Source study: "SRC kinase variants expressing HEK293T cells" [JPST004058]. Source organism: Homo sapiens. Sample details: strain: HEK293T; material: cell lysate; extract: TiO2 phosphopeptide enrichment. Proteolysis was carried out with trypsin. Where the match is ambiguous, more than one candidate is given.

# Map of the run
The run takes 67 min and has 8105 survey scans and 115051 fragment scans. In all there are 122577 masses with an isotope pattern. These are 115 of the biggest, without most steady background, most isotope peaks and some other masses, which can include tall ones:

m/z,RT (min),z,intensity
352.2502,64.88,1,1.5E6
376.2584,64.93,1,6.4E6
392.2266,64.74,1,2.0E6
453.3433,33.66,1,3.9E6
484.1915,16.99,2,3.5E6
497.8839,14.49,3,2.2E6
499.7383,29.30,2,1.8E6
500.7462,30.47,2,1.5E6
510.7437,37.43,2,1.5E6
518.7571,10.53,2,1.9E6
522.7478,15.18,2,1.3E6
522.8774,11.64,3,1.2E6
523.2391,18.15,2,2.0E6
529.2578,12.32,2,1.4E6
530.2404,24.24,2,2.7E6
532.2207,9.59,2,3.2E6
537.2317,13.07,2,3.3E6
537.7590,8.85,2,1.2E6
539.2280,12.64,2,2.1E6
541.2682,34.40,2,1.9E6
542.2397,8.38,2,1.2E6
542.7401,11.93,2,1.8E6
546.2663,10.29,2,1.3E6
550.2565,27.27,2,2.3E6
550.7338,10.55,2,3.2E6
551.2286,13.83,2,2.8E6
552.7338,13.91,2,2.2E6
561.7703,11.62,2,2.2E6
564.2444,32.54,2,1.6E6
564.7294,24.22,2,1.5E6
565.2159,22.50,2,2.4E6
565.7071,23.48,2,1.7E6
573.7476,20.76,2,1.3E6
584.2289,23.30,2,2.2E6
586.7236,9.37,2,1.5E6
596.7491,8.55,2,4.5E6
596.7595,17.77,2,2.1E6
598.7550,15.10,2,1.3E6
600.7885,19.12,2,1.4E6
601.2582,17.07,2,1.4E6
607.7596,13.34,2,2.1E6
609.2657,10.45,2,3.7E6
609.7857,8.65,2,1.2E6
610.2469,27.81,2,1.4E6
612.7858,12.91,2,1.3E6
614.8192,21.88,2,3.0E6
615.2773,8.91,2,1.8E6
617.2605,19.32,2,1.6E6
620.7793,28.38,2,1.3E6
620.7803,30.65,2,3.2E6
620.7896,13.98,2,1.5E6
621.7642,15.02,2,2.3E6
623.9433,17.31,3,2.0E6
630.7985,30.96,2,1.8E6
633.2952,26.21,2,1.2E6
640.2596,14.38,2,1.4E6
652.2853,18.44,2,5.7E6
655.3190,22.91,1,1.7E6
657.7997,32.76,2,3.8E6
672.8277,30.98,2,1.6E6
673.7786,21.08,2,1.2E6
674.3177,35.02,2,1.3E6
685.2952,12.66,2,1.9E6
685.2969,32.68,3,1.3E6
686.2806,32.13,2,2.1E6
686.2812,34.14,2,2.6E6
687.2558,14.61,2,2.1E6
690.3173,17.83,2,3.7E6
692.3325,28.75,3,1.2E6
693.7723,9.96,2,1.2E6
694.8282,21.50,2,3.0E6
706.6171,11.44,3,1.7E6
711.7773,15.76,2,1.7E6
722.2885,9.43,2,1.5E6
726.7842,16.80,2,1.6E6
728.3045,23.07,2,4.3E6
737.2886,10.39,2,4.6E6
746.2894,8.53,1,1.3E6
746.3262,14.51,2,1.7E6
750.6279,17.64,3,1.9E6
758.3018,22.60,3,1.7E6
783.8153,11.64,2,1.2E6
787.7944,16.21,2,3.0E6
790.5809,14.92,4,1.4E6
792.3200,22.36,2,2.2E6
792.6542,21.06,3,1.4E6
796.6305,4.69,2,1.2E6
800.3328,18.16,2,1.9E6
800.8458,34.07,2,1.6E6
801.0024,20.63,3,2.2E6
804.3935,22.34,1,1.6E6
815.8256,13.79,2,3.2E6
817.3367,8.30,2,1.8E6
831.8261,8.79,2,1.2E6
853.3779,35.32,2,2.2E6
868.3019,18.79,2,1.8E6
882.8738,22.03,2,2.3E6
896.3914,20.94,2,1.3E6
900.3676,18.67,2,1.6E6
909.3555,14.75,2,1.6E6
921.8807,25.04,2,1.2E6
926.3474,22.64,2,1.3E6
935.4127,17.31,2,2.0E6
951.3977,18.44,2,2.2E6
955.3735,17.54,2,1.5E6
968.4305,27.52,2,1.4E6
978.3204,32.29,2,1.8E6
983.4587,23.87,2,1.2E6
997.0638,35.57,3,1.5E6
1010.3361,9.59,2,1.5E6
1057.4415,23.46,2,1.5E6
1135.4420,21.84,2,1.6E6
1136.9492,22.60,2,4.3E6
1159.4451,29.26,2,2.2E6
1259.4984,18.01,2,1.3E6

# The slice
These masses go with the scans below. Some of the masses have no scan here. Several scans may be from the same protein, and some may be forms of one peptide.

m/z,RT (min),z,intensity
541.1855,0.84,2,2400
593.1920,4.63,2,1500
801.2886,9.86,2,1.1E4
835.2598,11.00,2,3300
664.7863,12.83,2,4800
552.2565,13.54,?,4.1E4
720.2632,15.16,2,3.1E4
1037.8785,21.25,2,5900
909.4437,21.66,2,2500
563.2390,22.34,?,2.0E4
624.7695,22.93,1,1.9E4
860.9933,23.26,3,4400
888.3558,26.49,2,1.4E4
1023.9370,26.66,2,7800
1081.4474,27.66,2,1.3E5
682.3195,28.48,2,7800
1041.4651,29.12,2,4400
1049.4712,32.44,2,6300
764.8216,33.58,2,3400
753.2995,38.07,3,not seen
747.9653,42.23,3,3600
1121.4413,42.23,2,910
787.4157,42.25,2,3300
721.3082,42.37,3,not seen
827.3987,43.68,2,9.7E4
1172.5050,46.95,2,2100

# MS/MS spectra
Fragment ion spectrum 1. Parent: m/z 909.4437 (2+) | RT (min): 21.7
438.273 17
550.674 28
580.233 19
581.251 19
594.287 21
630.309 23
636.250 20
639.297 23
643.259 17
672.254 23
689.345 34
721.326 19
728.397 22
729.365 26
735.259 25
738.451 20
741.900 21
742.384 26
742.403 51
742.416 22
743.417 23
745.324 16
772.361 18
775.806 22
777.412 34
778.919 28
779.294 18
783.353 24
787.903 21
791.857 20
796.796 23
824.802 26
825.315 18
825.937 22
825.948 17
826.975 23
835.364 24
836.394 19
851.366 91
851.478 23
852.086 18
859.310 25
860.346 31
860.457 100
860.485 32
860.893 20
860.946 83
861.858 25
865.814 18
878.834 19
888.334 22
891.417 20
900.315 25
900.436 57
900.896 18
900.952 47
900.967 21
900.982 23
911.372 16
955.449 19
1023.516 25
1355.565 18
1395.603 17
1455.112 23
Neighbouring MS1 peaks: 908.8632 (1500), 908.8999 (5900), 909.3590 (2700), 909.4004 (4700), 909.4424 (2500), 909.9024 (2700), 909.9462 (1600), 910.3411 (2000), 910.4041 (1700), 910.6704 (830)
Match: S[Phospho]PAPKPSDLRPGDVSSK (high)
Protein: Caldesmon (CALD1, Q05682)
Ion assignments: 689.345 y7, 741.900 y14++, 777.412 y15++, 825.948 y16++, 745.324 b7, 860.346 b8, 836.394 b16++, 860.457 precursor-H3PO4++, 900.436 precursor-H2O++

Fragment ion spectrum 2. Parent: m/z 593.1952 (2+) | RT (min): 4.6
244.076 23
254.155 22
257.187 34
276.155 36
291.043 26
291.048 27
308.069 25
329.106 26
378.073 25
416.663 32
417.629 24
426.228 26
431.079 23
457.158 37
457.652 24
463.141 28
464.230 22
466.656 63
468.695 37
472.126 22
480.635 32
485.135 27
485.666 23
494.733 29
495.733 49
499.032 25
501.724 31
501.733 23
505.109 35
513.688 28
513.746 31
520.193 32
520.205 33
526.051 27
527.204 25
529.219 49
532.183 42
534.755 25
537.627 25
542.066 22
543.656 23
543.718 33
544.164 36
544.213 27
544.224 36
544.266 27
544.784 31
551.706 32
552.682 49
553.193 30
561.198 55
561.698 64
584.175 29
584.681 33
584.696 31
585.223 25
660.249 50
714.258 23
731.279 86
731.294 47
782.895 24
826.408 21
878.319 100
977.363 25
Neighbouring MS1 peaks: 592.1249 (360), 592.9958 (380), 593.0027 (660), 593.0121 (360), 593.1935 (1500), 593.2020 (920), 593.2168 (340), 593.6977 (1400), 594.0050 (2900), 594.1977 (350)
Match: C[Carbamidomethyl]M[Oxidation]M[Oxidation]AQY[Phospho]NR (high)
Protein: Stress-induced-phosphoprotein 1 (STIP1, P31948)
Ion assignments: 532.183 y3, 660.249 y4, 731.294 y5, 878.319 y6, 308.069 b2, 714.258 y5-NH3, 244.076 b2-CH4SO, 544.213 precursor-H3PO4++, 561.198 precursor-CH4SO++, 584.681 precursor-NH3++, 561.698 precursor-CH4SO++ M+1

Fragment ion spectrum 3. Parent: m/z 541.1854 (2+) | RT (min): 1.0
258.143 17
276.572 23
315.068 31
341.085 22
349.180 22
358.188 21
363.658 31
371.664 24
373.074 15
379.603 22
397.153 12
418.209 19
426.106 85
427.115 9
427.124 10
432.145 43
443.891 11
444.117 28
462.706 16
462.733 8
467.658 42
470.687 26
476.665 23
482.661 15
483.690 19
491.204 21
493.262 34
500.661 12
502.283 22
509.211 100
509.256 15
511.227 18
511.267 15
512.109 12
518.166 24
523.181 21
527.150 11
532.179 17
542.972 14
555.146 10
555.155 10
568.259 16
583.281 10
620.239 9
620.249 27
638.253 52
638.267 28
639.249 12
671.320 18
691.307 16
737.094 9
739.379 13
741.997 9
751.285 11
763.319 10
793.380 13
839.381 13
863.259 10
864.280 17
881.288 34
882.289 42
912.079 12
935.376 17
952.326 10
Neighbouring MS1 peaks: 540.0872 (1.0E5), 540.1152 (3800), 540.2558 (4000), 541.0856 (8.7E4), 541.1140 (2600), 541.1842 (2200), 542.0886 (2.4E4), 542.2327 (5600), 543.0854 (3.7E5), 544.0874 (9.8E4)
Match: EAY[Phospho]EC[Carbamidomethyl]SSR (very high)
Protein: Zinc finger CCCH domain-containing protein 7B (ZC3H7B, Q9UGR2)
Ion assignments: 349.180 y3, 509.211 y4, 638.253 y5, 881.288 y6, 952.326 y7, 476.665 y7++, 444.117 b3, 491.204 y4-H2O, 620.249 y5-H2O, 863.259 y6-H2O, 432.145 y6-H2O++, 467.658 y7-H2O++, 426.106 b3-H2O, 555.146 b4-H2O, 532.179 precursor-H2O++

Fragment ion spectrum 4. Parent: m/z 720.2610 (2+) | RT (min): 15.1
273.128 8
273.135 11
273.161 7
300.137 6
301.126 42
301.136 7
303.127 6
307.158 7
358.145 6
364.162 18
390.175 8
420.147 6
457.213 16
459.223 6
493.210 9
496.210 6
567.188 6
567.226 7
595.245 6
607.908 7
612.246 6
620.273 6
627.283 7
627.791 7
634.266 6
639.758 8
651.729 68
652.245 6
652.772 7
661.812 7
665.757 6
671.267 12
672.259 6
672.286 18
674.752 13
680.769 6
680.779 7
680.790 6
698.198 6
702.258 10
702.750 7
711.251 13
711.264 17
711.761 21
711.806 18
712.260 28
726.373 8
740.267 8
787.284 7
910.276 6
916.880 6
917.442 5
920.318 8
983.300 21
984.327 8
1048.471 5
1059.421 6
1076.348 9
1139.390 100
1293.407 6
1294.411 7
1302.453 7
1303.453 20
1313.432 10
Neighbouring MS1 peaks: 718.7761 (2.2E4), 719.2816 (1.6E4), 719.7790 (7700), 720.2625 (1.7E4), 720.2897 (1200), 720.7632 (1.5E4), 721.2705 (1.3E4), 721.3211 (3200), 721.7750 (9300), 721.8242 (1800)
Match: HYGVY[Phospho]SC[Carbamidomethyl]EGC[Carbamidomethyl]K (very high)
Protein: Retinoic acid receptor RXR-beta (RXRB, P28702) (or a close relative)
Ion assignments: 364.162 y3, 493.210 y4, 740.267 y6, 983.300 y7, 1139.390 y9, 1302.453 y10, 651.729 y10++, 301.126 b2, 358.145 b3, 457.213 b4, 787.284 b6, 1076.348 b8, 567.188 b9++, 1293.407 b10, 273.135 a2, 671.267 precursor-H3PO4++, 711.251 precursor-H2O++, 1294.411 b10 M+1

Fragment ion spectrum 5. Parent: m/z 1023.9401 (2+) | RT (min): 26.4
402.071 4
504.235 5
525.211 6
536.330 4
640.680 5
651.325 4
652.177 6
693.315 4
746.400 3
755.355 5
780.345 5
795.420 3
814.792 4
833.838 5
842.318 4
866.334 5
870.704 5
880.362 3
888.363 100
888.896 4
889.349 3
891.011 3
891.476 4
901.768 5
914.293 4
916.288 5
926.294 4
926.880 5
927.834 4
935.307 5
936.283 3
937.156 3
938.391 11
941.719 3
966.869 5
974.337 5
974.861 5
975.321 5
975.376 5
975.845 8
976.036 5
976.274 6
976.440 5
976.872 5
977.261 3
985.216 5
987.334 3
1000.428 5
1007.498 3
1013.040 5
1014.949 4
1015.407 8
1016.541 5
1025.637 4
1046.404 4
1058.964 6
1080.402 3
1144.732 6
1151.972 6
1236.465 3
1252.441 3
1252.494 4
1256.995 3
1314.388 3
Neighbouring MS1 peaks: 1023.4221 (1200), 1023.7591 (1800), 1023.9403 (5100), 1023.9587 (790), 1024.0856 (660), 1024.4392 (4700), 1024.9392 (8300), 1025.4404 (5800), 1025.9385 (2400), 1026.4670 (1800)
Match: TAVPPLSEGDGY[Phospho]SSENTSR (low); TAVPPLS[Phospho]EGDGYSSENTSR (very low); TAVPPLSEGDGYS[Phospho]SENTSR (very low)
The peaks do not settle the modification site.
Protein: Histone-lysine N-methyltransferase SETD2 (SETD2, Q9BYW2)
Ion assignments for the first candidate: 693.315 y6, 780.345 y7, 1080.402 y9, 1252.441 y11, 888.363 y16++, 795.420 b8, 1015.407 precursor-NH3++

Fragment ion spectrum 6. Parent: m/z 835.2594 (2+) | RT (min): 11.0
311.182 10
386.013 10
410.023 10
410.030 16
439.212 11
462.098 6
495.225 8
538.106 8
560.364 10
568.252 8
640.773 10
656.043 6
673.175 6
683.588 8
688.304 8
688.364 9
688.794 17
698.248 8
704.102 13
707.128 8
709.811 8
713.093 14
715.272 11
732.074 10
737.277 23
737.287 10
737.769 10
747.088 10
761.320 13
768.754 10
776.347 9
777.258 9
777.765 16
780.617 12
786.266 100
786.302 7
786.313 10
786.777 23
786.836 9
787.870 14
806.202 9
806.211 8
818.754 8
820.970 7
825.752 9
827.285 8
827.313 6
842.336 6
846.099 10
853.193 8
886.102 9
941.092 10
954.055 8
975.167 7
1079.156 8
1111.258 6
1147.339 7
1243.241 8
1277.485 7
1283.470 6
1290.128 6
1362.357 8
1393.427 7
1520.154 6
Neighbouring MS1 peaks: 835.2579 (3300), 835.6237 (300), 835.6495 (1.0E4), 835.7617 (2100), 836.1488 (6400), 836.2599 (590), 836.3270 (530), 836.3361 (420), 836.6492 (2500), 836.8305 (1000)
Match: ARES[Phospho]S[Phospho]DS[Phospho]EEEYK (very low); ARES[Phospho]S[Phospho]DSEEEY[Phospho]K (very low)
The peaks do not settle the modification site.
Protein: Histone-lysine N-methyltransferase SETD2 (SETD2, Q9BYW2), if the peptide is right
Ion assignments for the first candidate: 439.212 y3, 568.252 y4, 806.211 b6, 673.175 b5-H2O, 786.266 precursor-H3PO4++

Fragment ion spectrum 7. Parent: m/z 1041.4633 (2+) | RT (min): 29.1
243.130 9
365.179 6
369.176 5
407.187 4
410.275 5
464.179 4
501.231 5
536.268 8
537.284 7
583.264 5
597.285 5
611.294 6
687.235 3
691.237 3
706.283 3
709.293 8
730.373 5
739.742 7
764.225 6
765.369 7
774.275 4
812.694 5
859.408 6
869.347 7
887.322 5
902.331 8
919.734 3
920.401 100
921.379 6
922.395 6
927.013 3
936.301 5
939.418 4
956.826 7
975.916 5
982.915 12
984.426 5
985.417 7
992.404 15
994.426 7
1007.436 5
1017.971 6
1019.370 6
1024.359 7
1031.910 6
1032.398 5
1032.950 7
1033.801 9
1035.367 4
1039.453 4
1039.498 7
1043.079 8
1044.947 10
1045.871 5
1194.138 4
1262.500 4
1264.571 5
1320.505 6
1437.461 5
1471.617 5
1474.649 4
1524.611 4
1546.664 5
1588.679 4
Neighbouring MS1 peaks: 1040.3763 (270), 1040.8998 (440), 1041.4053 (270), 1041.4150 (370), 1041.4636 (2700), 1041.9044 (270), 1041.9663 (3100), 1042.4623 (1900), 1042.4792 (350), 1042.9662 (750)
Match: IEPGVDPDDTYNETPYEK (low)
Protein: Aminopeptidase B (RNPEP, Q9H4A4), if the peptide is right
Ion assignments: 536.268 y4, 1471.617 y12, 920.401 y16++, 243.130 b2, 611.294 b6, 1039.453 b10, 1546.664 b14, 975.916 y17-H2O++, 1032.950 precursor-NH3++, 369.176 internal-PGVD

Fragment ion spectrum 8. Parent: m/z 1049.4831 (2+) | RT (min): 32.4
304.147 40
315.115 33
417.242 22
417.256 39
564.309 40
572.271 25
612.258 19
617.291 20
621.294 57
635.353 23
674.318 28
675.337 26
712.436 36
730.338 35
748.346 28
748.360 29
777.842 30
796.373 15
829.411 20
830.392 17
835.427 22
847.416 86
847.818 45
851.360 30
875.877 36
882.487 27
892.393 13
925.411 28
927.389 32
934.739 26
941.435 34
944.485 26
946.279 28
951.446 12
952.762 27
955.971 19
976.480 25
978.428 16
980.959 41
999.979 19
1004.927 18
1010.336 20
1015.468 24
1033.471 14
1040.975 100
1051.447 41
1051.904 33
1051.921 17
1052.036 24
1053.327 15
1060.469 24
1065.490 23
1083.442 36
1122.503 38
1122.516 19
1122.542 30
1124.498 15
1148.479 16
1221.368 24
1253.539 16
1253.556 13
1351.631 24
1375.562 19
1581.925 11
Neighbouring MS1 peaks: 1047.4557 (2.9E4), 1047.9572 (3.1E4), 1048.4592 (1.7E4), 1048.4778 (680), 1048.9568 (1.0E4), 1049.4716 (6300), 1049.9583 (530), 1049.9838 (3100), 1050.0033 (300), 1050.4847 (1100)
Match: TTTTNTQVEGDDEAAFLER (very high)
Protein: Caldesmon (CALD1, Q05682)
Ion assignments: 417.242 y3, 564.309 y4, 635.353 y5, 835.427 y7, 1065.490 y9, 1122.503 y10, 304.147 b3, 748.346 b7, 847.416 b8, 1033.471 b10, 730.338 b7-H2O, 829.411 b8-H2O, 830.392 b8-NH3, 1015.468 b10-H2O, 1375.562 b13-NH3, 1040.975 precursor-NH3++

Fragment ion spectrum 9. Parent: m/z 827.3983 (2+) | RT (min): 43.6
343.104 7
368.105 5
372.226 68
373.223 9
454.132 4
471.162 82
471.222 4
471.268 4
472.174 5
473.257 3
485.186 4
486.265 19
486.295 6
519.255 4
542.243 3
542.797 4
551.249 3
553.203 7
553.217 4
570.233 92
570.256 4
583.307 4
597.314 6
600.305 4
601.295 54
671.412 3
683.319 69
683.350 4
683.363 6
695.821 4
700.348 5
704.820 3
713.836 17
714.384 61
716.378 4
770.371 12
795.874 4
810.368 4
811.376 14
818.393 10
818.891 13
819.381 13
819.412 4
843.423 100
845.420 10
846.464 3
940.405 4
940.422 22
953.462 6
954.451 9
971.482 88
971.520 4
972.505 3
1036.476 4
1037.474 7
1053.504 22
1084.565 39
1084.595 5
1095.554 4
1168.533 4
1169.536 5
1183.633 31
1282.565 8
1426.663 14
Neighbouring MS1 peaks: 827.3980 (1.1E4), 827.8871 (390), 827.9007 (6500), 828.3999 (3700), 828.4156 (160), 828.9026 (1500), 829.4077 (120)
Match: NIY[Phospho]VLQELDNPGAK (very high)
Protein: X-ray repair cross-complementing protein 6 (XRCC6, P12956)
Ion assignments: 372.226 y4, 486.265 y5, 601.295 y6, 714.384 y7, 843.423 y8, 971.482 y9, 1084.565 y10, 1183.633 y11, 1426.663 y12, 713.836 y12++, 770.371 y13++, 471.162 b3, 570.233 b4, 683.319 b5, 811.376 b6, 940.422 b7, 1053.504 b8, 1168.533 b9, 1282.565 b10, 953.462 y9-H2O, 954.451 y9-NH3, 454.132 b3-NH3, 553.203 b4-NH3, 1036.476 b8-NH3, 818.393 precursor-H2O++, 818.891 precursor-NH3++, 343.104 internal-Y[Phospho]V, 1169.536 b9 M+1

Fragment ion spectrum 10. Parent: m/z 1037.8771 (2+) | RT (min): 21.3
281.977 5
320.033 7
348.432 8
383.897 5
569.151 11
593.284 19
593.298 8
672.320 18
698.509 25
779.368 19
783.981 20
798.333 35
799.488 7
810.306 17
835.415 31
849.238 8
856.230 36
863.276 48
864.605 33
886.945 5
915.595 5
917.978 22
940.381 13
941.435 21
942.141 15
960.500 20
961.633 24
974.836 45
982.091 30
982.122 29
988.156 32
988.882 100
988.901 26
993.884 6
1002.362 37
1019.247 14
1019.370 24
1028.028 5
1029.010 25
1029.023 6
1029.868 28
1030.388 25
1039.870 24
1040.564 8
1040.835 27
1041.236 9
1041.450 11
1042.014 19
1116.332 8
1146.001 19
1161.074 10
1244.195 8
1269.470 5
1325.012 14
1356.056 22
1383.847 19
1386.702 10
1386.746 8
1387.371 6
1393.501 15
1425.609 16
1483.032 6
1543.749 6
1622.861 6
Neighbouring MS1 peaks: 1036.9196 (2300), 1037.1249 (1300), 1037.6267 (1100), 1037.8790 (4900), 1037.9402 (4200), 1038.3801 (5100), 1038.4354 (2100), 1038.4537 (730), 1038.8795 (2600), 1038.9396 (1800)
Match: KS[Phospho]PSSDS[Phospho]WTC[Carbamidomethyl]ADTSTER (very low); KS[Phospho]PSSDSWT[Phospho]C[Carbamidomethyl]ADTSTER (very low); KSPS[Phospho]SDS[Phospho]WTC[Carbamidomethyl]ADTSTER (very low); KS[Phospho]PSS[Phospho]DSWTC[Carbamidomethyl]ADTSTER (very low)
The peaks do not settle the modification site.
Protein: ADP-ribosylation factor GTPase-activating protein 1 (ARFGAP1, Q8N6T3), if the peptide is right
Ion assignments for the first candidate: 593.284 y5, 779.368 y7, 1393.501 y11, 849.238 b7, 1269.470 b11-H3PO4, 988.882 precursor-H3PO4++

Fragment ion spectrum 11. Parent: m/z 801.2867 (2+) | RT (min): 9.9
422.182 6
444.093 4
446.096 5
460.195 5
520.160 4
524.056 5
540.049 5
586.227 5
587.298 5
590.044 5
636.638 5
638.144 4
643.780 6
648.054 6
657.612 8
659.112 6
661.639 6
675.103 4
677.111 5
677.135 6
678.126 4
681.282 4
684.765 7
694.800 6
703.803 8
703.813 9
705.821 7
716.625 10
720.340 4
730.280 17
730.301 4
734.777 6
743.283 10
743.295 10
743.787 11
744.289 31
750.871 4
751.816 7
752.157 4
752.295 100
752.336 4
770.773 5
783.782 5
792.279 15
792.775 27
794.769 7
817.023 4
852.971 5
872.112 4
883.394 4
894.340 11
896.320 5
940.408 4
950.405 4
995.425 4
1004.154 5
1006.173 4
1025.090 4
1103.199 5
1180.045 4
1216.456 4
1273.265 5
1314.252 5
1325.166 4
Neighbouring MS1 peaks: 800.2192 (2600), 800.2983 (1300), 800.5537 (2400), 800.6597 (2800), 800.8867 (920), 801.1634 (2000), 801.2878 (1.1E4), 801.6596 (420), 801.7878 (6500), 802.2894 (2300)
Match: HNS[Phospho]TTSSTSS[Phospho]GGYR (very low); HNST[Phospho]TSSTSS[Phospho]GGYR (very low); HNS[Phospho]TTSSTS[Phospho]SGGYR (very low); HNST[Phospho]TSSTS[Phospho]SGGYR (very low)
The peaks do not settle the modification site.
Protein: Abl interactor 1 (ABI1, Q8IZP0), if the peptide is right
Ion assignments for the first candidate: 894.340 y8, 520.160 b4, 896.320 b8, 883.394 y9-H3PO4, 422.182 b4-H3PO4, 752.295 precursor-H3PO4++, 792.279 precursor-H2O++, 792.775 precursor-NH3++

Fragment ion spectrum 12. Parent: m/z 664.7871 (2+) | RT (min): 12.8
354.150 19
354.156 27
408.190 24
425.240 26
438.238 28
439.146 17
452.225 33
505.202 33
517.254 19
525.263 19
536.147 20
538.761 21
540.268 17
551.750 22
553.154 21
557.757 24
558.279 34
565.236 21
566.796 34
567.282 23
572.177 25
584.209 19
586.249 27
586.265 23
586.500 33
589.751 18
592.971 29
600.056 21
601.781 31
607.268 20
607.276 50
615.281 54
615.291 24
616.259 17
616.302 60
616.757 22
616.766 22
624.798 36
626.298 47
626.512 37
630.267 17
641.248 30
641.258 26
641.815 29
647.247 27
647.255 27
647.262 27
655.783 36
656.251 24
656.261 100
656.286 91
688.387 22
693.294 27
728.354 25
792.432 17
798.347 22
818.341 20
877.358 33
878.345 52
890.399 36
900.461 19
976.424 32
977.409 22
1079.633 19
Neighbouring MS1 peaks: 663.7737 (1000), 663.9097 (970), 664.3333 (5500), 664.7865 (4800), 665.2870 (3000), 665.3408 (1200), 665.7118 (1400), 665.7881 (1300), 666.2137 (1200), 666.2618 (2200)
Match: GTGHVSSGY[Phospho]VER (moderate); GTGHVS[Phospho]SGYVER (very low)
The peaks do not settle the modification site.
Protein: Serine/threonine-protein phosphatase 4 regulatory subunit 3A (PPP4R3A, Q6IN85)
Ion assignments for the first candidate: 877.358 y7, 976.424 y8, 452.225 b5, 626.298 b7, 655.783 precursor-H2O++, 656.261 precursor-NH3++

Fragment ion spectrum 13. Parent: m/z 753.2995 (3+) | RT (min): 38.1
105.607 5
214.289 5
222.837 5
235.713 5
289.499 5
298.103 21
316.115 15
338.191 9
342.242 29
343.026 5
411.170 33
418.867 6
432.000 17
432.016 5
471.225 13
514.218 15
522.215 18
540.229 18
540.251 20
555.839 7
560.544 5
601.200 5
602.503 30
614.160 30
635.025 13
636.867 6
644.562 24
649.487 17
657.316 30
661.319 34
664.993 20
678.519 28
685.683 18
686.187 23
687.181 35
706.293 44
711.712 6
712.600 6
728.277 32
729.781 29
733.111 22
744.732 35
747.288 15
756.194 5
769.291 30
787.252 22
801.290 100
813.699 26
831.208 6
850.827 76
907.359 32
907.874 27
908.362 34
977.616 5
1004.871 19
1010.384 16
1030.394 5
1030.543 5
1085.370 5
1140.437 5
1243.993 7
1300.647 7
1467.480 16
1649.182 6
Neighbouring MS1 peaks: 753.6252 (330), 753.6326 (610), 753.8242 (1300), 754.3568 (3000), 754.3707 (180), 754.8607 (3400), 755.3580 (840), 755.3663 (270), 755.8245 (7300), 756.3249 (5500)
Match: EGEELVM[Oxidation]DEEAY[Phospho]VLY[Phospho]HR (high)
Protein: Glutamate-rich WD repeat-containing protein 1 (GRWD1, Q9BQ67)
Ion assignments: 1010.384 y6, 801.290 y11++, 850.827 y12++, 907.359 y13++, 316.115 b3, 657.316 b6, 769.291 y11-CH4SO++, 298.103 b3-H2O, 540.229 b5-H2O, 1030.394 b9-H2O, 747.288 precursor-H2O+++

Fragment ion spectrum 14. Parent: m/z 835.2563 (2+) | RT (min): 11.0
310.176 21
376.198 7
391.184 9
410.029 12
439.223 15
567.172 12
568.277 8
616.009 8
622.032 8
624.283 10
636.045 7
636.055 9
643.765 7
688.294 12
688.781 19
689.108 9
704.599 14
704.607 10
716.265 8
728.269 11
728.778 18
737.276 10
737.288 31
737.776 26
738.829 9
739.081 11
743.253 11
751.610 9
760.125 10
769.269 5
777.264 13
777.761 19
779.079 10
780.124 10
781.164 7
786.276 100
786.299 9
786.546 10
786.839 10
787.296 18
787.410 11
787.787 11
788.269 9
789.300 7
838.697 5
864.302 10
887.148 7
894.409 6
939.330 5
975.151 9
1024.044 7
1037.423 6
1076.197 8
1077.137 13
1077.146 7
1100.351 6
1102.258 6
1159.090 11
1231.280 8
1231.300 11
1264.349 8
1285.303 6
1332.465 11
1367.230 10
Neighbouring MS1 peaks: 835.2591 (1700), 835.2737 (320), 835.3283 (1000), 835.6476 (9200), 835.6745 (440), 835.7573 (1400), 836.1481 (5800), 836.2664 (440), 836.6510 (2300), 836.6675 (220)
Match: ARES[Phospho]S[Phospho]DS[Phospho]EEEYK (very low)
Protein: Histone-lysine N-methyltransferase SETD2 (SETD2, Q9BYW2), if the peptide is right
Ion assignments: 310.176 y2, 439.223 y3, 864.302 y6, 1102.258 b8, 1231.300 b9, 567.172 b9-H3PO4++, 786.276 precursor-H3PO4++

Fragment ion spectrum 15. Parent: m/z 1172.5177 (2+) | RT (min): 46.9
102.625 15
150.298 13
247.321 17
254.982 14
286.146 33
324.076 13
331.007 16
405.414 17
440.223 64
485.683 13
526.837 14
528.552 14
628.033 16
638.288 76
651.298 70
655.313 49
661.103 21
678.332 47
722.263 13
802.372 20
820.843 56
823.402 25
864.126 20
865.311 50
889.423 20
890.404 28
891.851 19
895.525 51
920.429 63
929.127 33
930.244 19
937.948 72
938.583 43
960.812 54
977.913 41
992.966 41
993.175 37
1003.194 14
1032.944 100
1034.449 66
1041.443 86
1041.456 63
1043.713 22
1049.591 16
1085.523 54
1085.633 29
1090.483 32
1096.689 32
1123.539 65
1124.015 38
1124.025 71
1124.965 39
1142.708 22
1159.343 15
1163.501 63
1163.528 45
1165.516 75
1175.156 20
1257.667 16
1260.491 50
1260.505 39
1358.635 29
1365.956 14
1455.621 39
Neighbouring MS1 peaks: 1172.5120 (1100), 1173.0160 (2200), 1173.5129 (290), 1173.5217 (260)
Match: ERPGS[Phospho]EEPPAEPVSFYTQPF (low)
Protein: Aminopeptidase B (RNPEP, Q9H4A4), if the peptide is right
Ion assignments: 655.313 y5, 802.372 y6, 889.423 y7, 1085.523 y9, 286.146 b2, 440.223 b4, 865.311 b7, 1455.621 b13, 1041.443 b18++, 638.288 b6-H3PO4, 1032.944 b18-NH3++, 1123.539 precursor-H3PO4++, 1163.501 precursor-H2O++

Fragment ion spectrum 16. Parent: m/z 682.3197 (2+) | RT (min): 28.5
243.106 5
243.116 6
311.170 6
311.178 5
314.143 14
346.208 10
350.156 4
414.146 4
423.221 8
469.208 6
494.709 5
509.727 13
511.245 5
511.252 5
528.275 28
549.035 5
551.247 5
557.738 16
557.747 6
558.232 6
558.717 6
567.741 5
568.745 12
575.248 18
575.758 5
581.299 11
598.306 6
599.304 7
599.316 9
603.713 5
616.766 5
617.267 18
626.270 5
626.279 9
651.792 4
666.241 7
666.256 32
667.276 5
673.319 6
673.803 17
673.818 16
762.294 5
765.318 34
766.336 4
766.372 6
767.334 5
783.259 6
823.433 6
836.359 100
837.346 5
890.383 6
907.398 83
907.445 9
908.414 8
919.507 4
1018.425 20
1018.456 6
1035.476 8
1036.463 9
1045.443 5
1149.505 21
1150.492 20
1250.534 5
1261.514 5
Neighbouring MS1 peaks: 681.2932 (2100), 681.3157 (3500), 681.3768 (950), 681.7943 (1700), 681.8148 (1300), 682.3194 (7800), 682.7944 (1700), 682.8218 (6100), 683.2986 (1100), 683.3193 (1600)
Match: ITNQAAVY[Phospho]FEK (very high)
Protein: Stress-induced-phosphoprotein 1 (STIP1, P31948)
Ion assignments: 423.221 y3, 666.256 y4, 765.318 y5, 836.359 y6, 907.398 y7, 1149.505 y9, 575.248 y9++, 1250.534 y10, 528.275 b5, 599.316 b6, 890.383 y7-NH3, 1018.425 y8-NH3, 509.727 y8-NH3++, 616.766 y10-H2O++, 617.267 y10-NH3++, 311.170 b3-H2O, 511.252 b5-NH3, 581.299 b6-H2O, 673.319 precursor-H2O++, 673.803 precursor-NH3++, 243.106 internal-NQ, 314.143 internal-NQA

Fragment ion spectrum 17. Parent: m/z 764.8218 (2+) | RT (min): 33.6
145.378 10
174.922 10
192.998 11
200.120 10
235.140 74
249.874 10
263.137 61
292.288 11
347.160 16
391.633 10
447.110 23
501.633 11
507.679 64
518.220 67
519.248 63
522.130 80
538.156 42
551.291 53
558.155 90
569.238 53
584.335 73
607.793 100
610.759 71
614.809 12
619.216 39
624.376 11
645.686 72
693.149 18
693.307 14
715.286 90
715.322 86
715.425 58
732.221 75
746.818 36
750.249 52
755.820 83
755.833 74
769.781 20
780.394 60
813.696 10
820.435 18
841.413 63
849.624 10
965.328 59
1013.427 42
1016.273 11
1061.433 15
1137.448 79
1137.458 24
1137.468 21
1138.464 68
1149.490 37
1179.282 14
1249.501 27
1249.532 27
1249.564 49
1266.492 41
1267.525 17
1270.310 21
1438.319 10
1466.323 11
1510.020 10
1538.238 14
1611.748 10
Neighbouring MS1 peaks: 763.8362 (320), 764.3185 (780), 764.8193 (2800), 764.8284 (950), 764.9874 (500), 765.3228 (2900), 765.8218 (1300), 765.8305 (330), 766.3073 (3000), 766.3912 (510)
Match: VYENY[Phospho]SFEELR (high)
Protein: E3 ubiquitin-protein ligase MYCBP2 (MYCBP2, O75592)
Ion assignments: 780.394 y6, 1137.458 y8, 569.238 y8++, 1266.492 y9, 715.286 y10++, 263.137 b2, 1249.501 y9-NH3, 732.221 b5-NH3, 965.328 b7-H2O, 235.140 a2, 755.820 precursor-H2O++

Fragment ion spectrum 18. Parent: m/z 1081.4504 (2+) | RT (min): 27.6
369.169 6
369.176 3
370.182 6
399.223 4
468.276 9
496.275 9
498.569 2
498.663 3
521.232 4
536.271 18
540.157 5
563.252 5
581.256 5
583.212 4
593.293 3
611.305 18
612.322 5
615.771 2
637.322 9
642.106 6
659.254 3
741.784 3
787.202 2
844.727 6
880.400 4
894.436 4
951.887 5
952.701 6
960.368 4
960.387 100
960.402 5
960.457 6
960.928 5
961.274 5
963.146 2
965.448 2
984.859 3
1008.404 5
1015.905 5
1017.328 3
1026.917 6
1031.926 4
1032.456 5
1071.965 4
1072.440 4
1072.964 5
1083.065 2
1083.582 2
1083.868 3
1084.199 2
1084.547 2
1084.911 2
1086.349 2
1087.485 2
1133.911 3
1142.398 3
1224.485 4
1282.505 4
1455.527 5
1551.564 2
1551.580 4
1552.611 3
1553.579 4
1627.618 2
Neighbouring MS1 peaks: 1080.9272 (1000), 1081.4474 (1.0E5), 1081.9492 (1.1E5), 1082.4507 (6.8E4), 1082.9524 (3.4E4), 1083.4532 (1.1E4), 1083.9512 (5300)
Match: IEPGVDPDDTY[Phospho]NETPYEK (moderate); IEPGVDPDDT[Phospho]YNETPYEK (very low)
The peaks do not settle the modification site.
Protein: Aminopeptidase B (RNPEP, Q9H4A4)
Ion assignments for the first candidate: 536.271 y4, 637.322 y5, 880.400 y7, 1224.485 y9, 1551.580 y12, 960.387 y16++, 496.275 b5, 611.305 b6, 1282.505 b11, 951.887 y16-NH3++, 1015.905 y17-H2O++, 593.293 b6-H2O, 1032.456 precursor-H3PO4++, 1072.440 precursor-H2O++, 369.176 internal-PGVD, 581.256 internal-PGVDPD

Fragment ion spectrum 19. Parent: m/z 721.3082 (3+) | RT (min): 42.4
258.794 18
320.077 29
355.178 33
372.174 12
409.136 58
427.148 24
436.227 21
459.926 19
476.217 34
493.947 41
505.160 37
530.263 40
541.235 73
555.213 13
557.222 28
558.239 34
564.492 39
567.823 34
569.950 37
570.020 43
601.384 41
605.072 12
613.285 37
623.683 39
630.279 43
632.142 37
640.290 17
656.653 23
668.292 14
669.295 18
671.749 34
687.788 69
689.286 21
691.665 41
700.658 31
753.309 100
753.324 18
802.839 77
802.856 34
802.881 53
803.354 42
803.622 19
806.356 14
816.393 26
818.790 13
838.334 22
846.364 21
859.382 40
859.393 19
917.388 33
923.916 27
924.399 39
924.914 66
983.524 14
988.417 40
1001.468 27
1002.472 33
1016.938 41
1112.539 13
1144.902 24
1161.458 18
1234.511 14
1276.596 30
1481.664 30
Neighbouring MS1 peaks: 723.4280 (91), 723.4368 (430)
Relative to scan 13, the neutral mass is about 95.97 Da lighter. Shifted by that mass, divided by the ion's charge: scan 13's y11++ to 753.309, y12++ to 802.839, y13++ to 859.382.
Match: EGEELVMDEEAYVLY[Phospho]HR (very high)
Protein: Glutamate-rich WD repeat-containing protein 1 (GRWD1, Q9BQ67)
Ion assignments: 555.213 y3, 668.292 y4, 1001.468 y7, 630.279 y9++, 687.788 y10++, 753.309 y11++, 802.839 y12++, 859.382 y13++, 923.916 y14++, 988.417 y15++, 1016.938 y16++, 558.239 b5, 1161.458 b10, 427.148 b4-H2O, 372.174 internal-EEL, 505.160 internal-MDEE, 1002.472 y7 M+1

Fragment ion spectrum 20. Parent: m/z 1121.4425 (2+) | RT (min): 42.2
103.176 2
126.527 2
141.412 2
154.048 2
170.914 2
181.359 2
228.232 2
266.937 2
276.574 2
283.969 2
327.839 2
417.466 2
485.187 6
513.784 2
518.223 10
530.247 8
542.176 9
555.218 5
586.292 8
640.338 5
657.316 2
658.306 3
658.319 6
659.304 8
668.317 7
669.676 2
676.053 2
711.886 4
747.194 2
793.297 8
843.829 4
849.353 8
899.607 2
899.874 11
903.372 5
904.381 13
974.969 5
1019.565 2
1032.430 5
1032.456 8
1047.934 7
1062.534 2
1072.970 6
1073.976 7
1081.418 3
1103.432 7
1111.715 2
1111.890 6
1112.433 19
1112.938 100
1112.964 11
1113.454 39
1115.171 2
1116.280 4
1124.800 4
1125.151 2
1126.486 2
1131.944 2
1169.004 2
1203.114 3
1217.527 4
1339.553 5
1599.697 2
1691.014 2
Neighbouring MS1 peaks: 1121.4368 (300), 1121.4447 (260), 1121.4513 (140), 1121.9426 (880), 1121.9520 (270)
Compared with scan 19, this peptide measures about 79.97 Da heavier. The peaks in common include that scan's y3. Shifted by that mass, divided by the ion's charge: scan 19's y7 to 1081.418, y11++ to 793.297.
Match: EGEELVMDEEAY[Phospho]VLY[Phospho]HR (high)
Protein: Glutamate-rich WD repeat-containing protein 1 (GRWD1, Q9BQ67)
Ion assignments: 555.218 y3, 1081.418 y7, 793.297 y11++, 657.316 b6, 903.372 b8, 1032.430 b9, 1047.934 y16-H2O++, 1112.433 precursor-H2O++, 1112.938 precursor-NH3++

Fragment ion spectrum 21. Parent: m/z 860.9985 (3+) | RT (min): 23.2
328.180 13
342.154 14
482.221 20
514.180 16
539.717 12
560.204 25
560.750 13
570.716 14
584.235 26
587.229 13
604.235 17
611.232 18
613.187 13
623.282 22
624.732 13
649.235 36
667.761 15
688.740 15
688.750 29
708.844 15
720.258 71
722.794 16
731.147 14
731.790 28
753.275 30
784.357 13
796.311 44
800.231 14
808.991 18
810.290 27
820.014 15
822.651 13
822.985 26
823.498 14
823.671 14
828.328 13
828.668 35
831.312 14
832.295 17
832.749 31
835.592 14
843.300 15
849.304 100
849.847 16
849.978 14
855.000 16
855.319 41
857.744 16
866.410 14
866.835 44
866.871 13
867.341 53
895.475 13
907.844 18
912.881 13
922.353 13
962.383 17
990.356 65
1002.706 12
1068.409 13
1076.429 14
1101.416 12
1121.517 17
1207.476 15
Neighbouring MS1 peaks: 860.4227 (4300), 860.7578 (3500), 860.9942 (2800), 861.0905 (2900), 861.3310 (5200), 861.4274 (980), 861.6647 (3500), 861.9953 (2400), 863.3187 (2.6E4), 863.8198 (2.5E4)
Match: TEGDEEAEEEQEENLEASGDY[Phospho]K (moderate); TEGDEEAEEEQEENLEAS[Phospho]GDYK (very low)
The peaks do not settle the modification site.
Protein: X-ray repair cross-complementing protein 6 (XRCC6, P12956)
Ion assignments for the first candidate: 720.258 y6, 849.304 y7, 962.383 y8, 1076.429 y9, 667.761 y11++, 731.790 y12++, 796.311 y13++, 990.356 b9, 722.794 y12-H2O++, 514.180 b5-H2O, 843.300 b8-H2O, 828.328 precursor-H3PO4+++, 855.000 precursor-H2O+++, 855.319 precursor-NH3+++, 828.668 precursor-H3PO4+++ M+1

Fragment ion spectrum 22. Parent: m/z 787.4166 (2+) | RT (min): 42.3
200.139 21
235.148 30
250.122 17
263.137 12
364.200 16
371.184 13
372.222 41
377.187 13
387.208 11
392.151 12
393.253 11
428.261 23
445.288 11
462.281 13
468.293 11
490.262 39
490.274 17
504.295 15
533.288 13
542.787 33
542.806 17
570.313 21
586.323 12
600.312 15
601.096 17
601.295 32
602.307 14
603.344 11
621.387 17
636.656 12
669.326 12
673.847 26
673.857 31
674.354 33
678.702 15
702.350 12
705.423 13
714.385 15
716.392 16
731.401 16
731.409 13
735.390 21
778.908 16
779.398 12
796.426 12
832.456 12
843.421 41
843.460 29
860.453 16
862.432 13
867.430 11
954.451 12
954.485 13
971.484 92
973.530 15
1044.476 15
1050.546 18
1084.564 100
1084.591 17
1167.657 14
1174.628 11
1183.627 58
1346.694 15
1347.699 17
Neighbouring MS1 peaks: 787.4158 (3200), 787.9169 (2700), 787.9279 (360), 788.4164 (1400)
Against scan 9, this peptide measures about 79.96 Da lighter. Recurring here: that scan's y4, y6, y7, y8, y9, y10 and y11. Moved by the same mass: scan 9's b4 to 490.262, b5 to 603.344, b6 to 731.409, b7 to 860.453, b8 to 973.530.
Match: NIYVLQELDNPGAK (very high)
Protein: X-ray repair cross-complementing protein 6 (XRCC6, P12956)
Ion assignments: 372.222 y4, 601.295 y6, 714.385 y7, 843.421 y8, 971.484 y9, 1084.564 y10, 542.787 y10++, 1183.627 y11, 1346.694 y12, 673.847 y12++, 490.262 b4, 603.344 b5, 731.409 b6, 860.453 b7, 973.530 b8, 954.451 y9-NH3, 586.323 b5-NH3, 200.139 a2, 832.456 a7, 778.908 precursor-NH3++, 263.137 internal-YV, 674.354 y12++ M+1, 1347.699 y12 M+1

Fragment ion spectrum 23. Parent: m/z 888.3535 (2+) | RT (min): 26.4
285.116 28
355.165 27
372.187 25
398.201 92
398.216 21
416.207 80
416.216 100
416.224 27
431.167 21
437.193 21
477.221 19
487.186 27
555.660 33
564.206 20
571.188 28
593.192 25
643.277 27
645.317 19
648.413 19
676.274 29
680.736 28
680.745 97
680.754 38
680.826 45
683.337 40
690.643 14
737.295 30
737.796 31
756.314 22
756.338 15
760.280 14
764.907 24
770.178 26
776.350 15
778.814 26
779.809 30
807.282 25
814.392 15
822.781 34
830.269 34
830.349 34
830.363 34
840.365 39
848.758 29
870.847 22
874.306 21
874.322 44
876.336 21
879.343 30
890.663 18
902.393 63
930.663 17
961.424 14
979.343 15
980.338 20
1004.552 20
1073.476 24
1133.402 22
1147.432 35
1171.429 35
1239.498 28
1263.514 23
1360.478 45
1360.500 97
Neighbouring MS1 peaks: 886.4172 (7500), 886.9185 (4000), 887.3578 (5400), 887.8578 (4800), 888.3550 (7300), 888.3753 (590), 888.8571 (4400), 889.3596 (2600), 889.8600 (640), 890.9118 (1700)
Match: NSTLPMEETS[Phospho]PC[Carbamidomethyl]SSR (low); NSTLPMEETSPC[Carbamidomethyl]SS[Phospho]R (very low); NSTLPMEETSPC[Carbamidomethyl]S[Phospho]SR (very low)
The peaks do not settle the modification site.
Protein: Histone-lysine N-methyltransferase SETD2 (SETD2, Q9BYW2), if the peptide is right
Ion assignments for the first candidate: 874.306 y7, 1360.500 y11, 680.745 y11++, 737.295 y12++, 416.216 b4, 902.393 b8, 776.350 y7-H3PO4, 778.814 y13-H2O++, 285.116 b3-H2O, 398.201 b4-H2O, 756.314 b7-NH3, 879.343 precursor-H2O++, 487.186 internal-PMEE, 737.796 y12++ M+1

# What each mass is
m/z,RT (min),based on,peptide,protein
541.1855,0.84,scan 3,EAY[Phospho]EC[Carbamidomethyl]SSR,ZC3H7B
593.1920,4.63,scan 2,C[Carbamidomethyl]M[Oxidation]M[Oxidation]AQY[Phospho]NR,STIP1
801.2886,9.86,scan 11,HNS[Phospho]TTSSTSS[Phospho]GGYR (only a guess),"ABI1, if the peptide is right"
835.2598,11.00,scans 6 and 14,ARES[Phospho]S[Phospho]DS[Phospho]EEEYK (only a guess),"SETD2, if the peptide is right"
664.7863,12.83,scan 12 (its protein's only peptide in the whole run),GTGHVSSGY[Phospho]VER (site uncertain),PPP4R3A (rests on one peptide)
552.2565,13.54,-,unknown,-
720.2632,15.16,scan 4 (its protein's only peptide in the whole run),HYGVY[Phospho]SC[Carbamidomethyl]EGC[Carbamidomethyl]K,RXRB (or a close relative) (rests on one peptide)
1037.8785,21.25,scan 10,KS[Phospho]PSSDS[Phospho]WTC[Carbamidomethyl]ADTSTER (only a guess),"ARFGAP1, if the peptide is right"
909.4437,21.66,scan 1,S[Phospho]PAPKPSDLRPGDVSSK,CALD1
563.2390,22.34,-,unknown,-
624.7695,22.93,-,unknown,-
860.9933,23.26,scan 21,TEGDEEAEEEQEENLEASGDY[Phospho]K (site uncertain),XRCC6
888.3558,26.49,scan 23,NSTLPMEETS[Phospho]PC[Carbamidomethyl]SSR (only a guess),"SETD2, if the peptide is right"
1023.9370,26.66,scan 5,TAVPPLSEGDGY[Phospho]SSENTSR (site uncertain),SETD2
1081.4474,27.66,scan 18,IEPGVDPDDTY[Phospho]NETPYEK (site uncertain),RNPEP
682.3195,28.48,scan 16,ITNQAAVY[Phospho]FEK,STIP1
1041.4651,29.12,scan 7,IEPGVDPDDTYNETPYEK (uncertain),"RNPEP, if the peptide is right"
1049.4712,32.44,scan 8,TTTTNTQVEGDDEAAFLER,CALD1
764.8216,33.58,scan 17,VYENY[Phospho]SFEELR,MYCBP2
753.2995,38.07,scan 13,EGEELVM[Oxidation]DEEAY[Phospho]VLY[Phospho]HR,GRWD1
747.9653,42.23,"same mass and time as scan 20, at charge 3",EGEELVMDEEAY[Phospho]VLY[Phospho]HR,GRWD1
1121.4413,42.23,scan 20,EGEELVMDEEAY[Phospho]VLY[Phospho]HR,GRWD1
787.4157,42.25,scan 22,NIYVLQELDNPGAK,XRCC6
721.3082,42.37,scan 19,EGEELVMDEEAYVLY[Phospho]HR,GRWD1
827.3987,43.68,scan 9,NIY[Phospho]VLQELDNPGAK,XRCC6
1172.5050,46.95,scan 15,ERPGS[Phospho]EEPPAEPVSFYTQPF (uncertain),"RNPEP, if the peptide is right"

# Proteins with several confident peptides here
- Scans 1 and 8: 2 peptides of Caldesmon (CALD1, Q05682). These scans cover residues 81-99 and 759-775 of its 793 residues.
- Scans 2 and 16: 2 peptides of Stress-induced-phosphoprotein 1 (STIP1, P31948). These scans cover residues 262-272 and 471-478 of its 543 residues.
- Scans 9, 21 and 22: 2 peptides of X-ray repair cross-complementing protein 6 (XRCC6, P12956). These scans cover residues 10-31 and 101-114 of its 609 residues.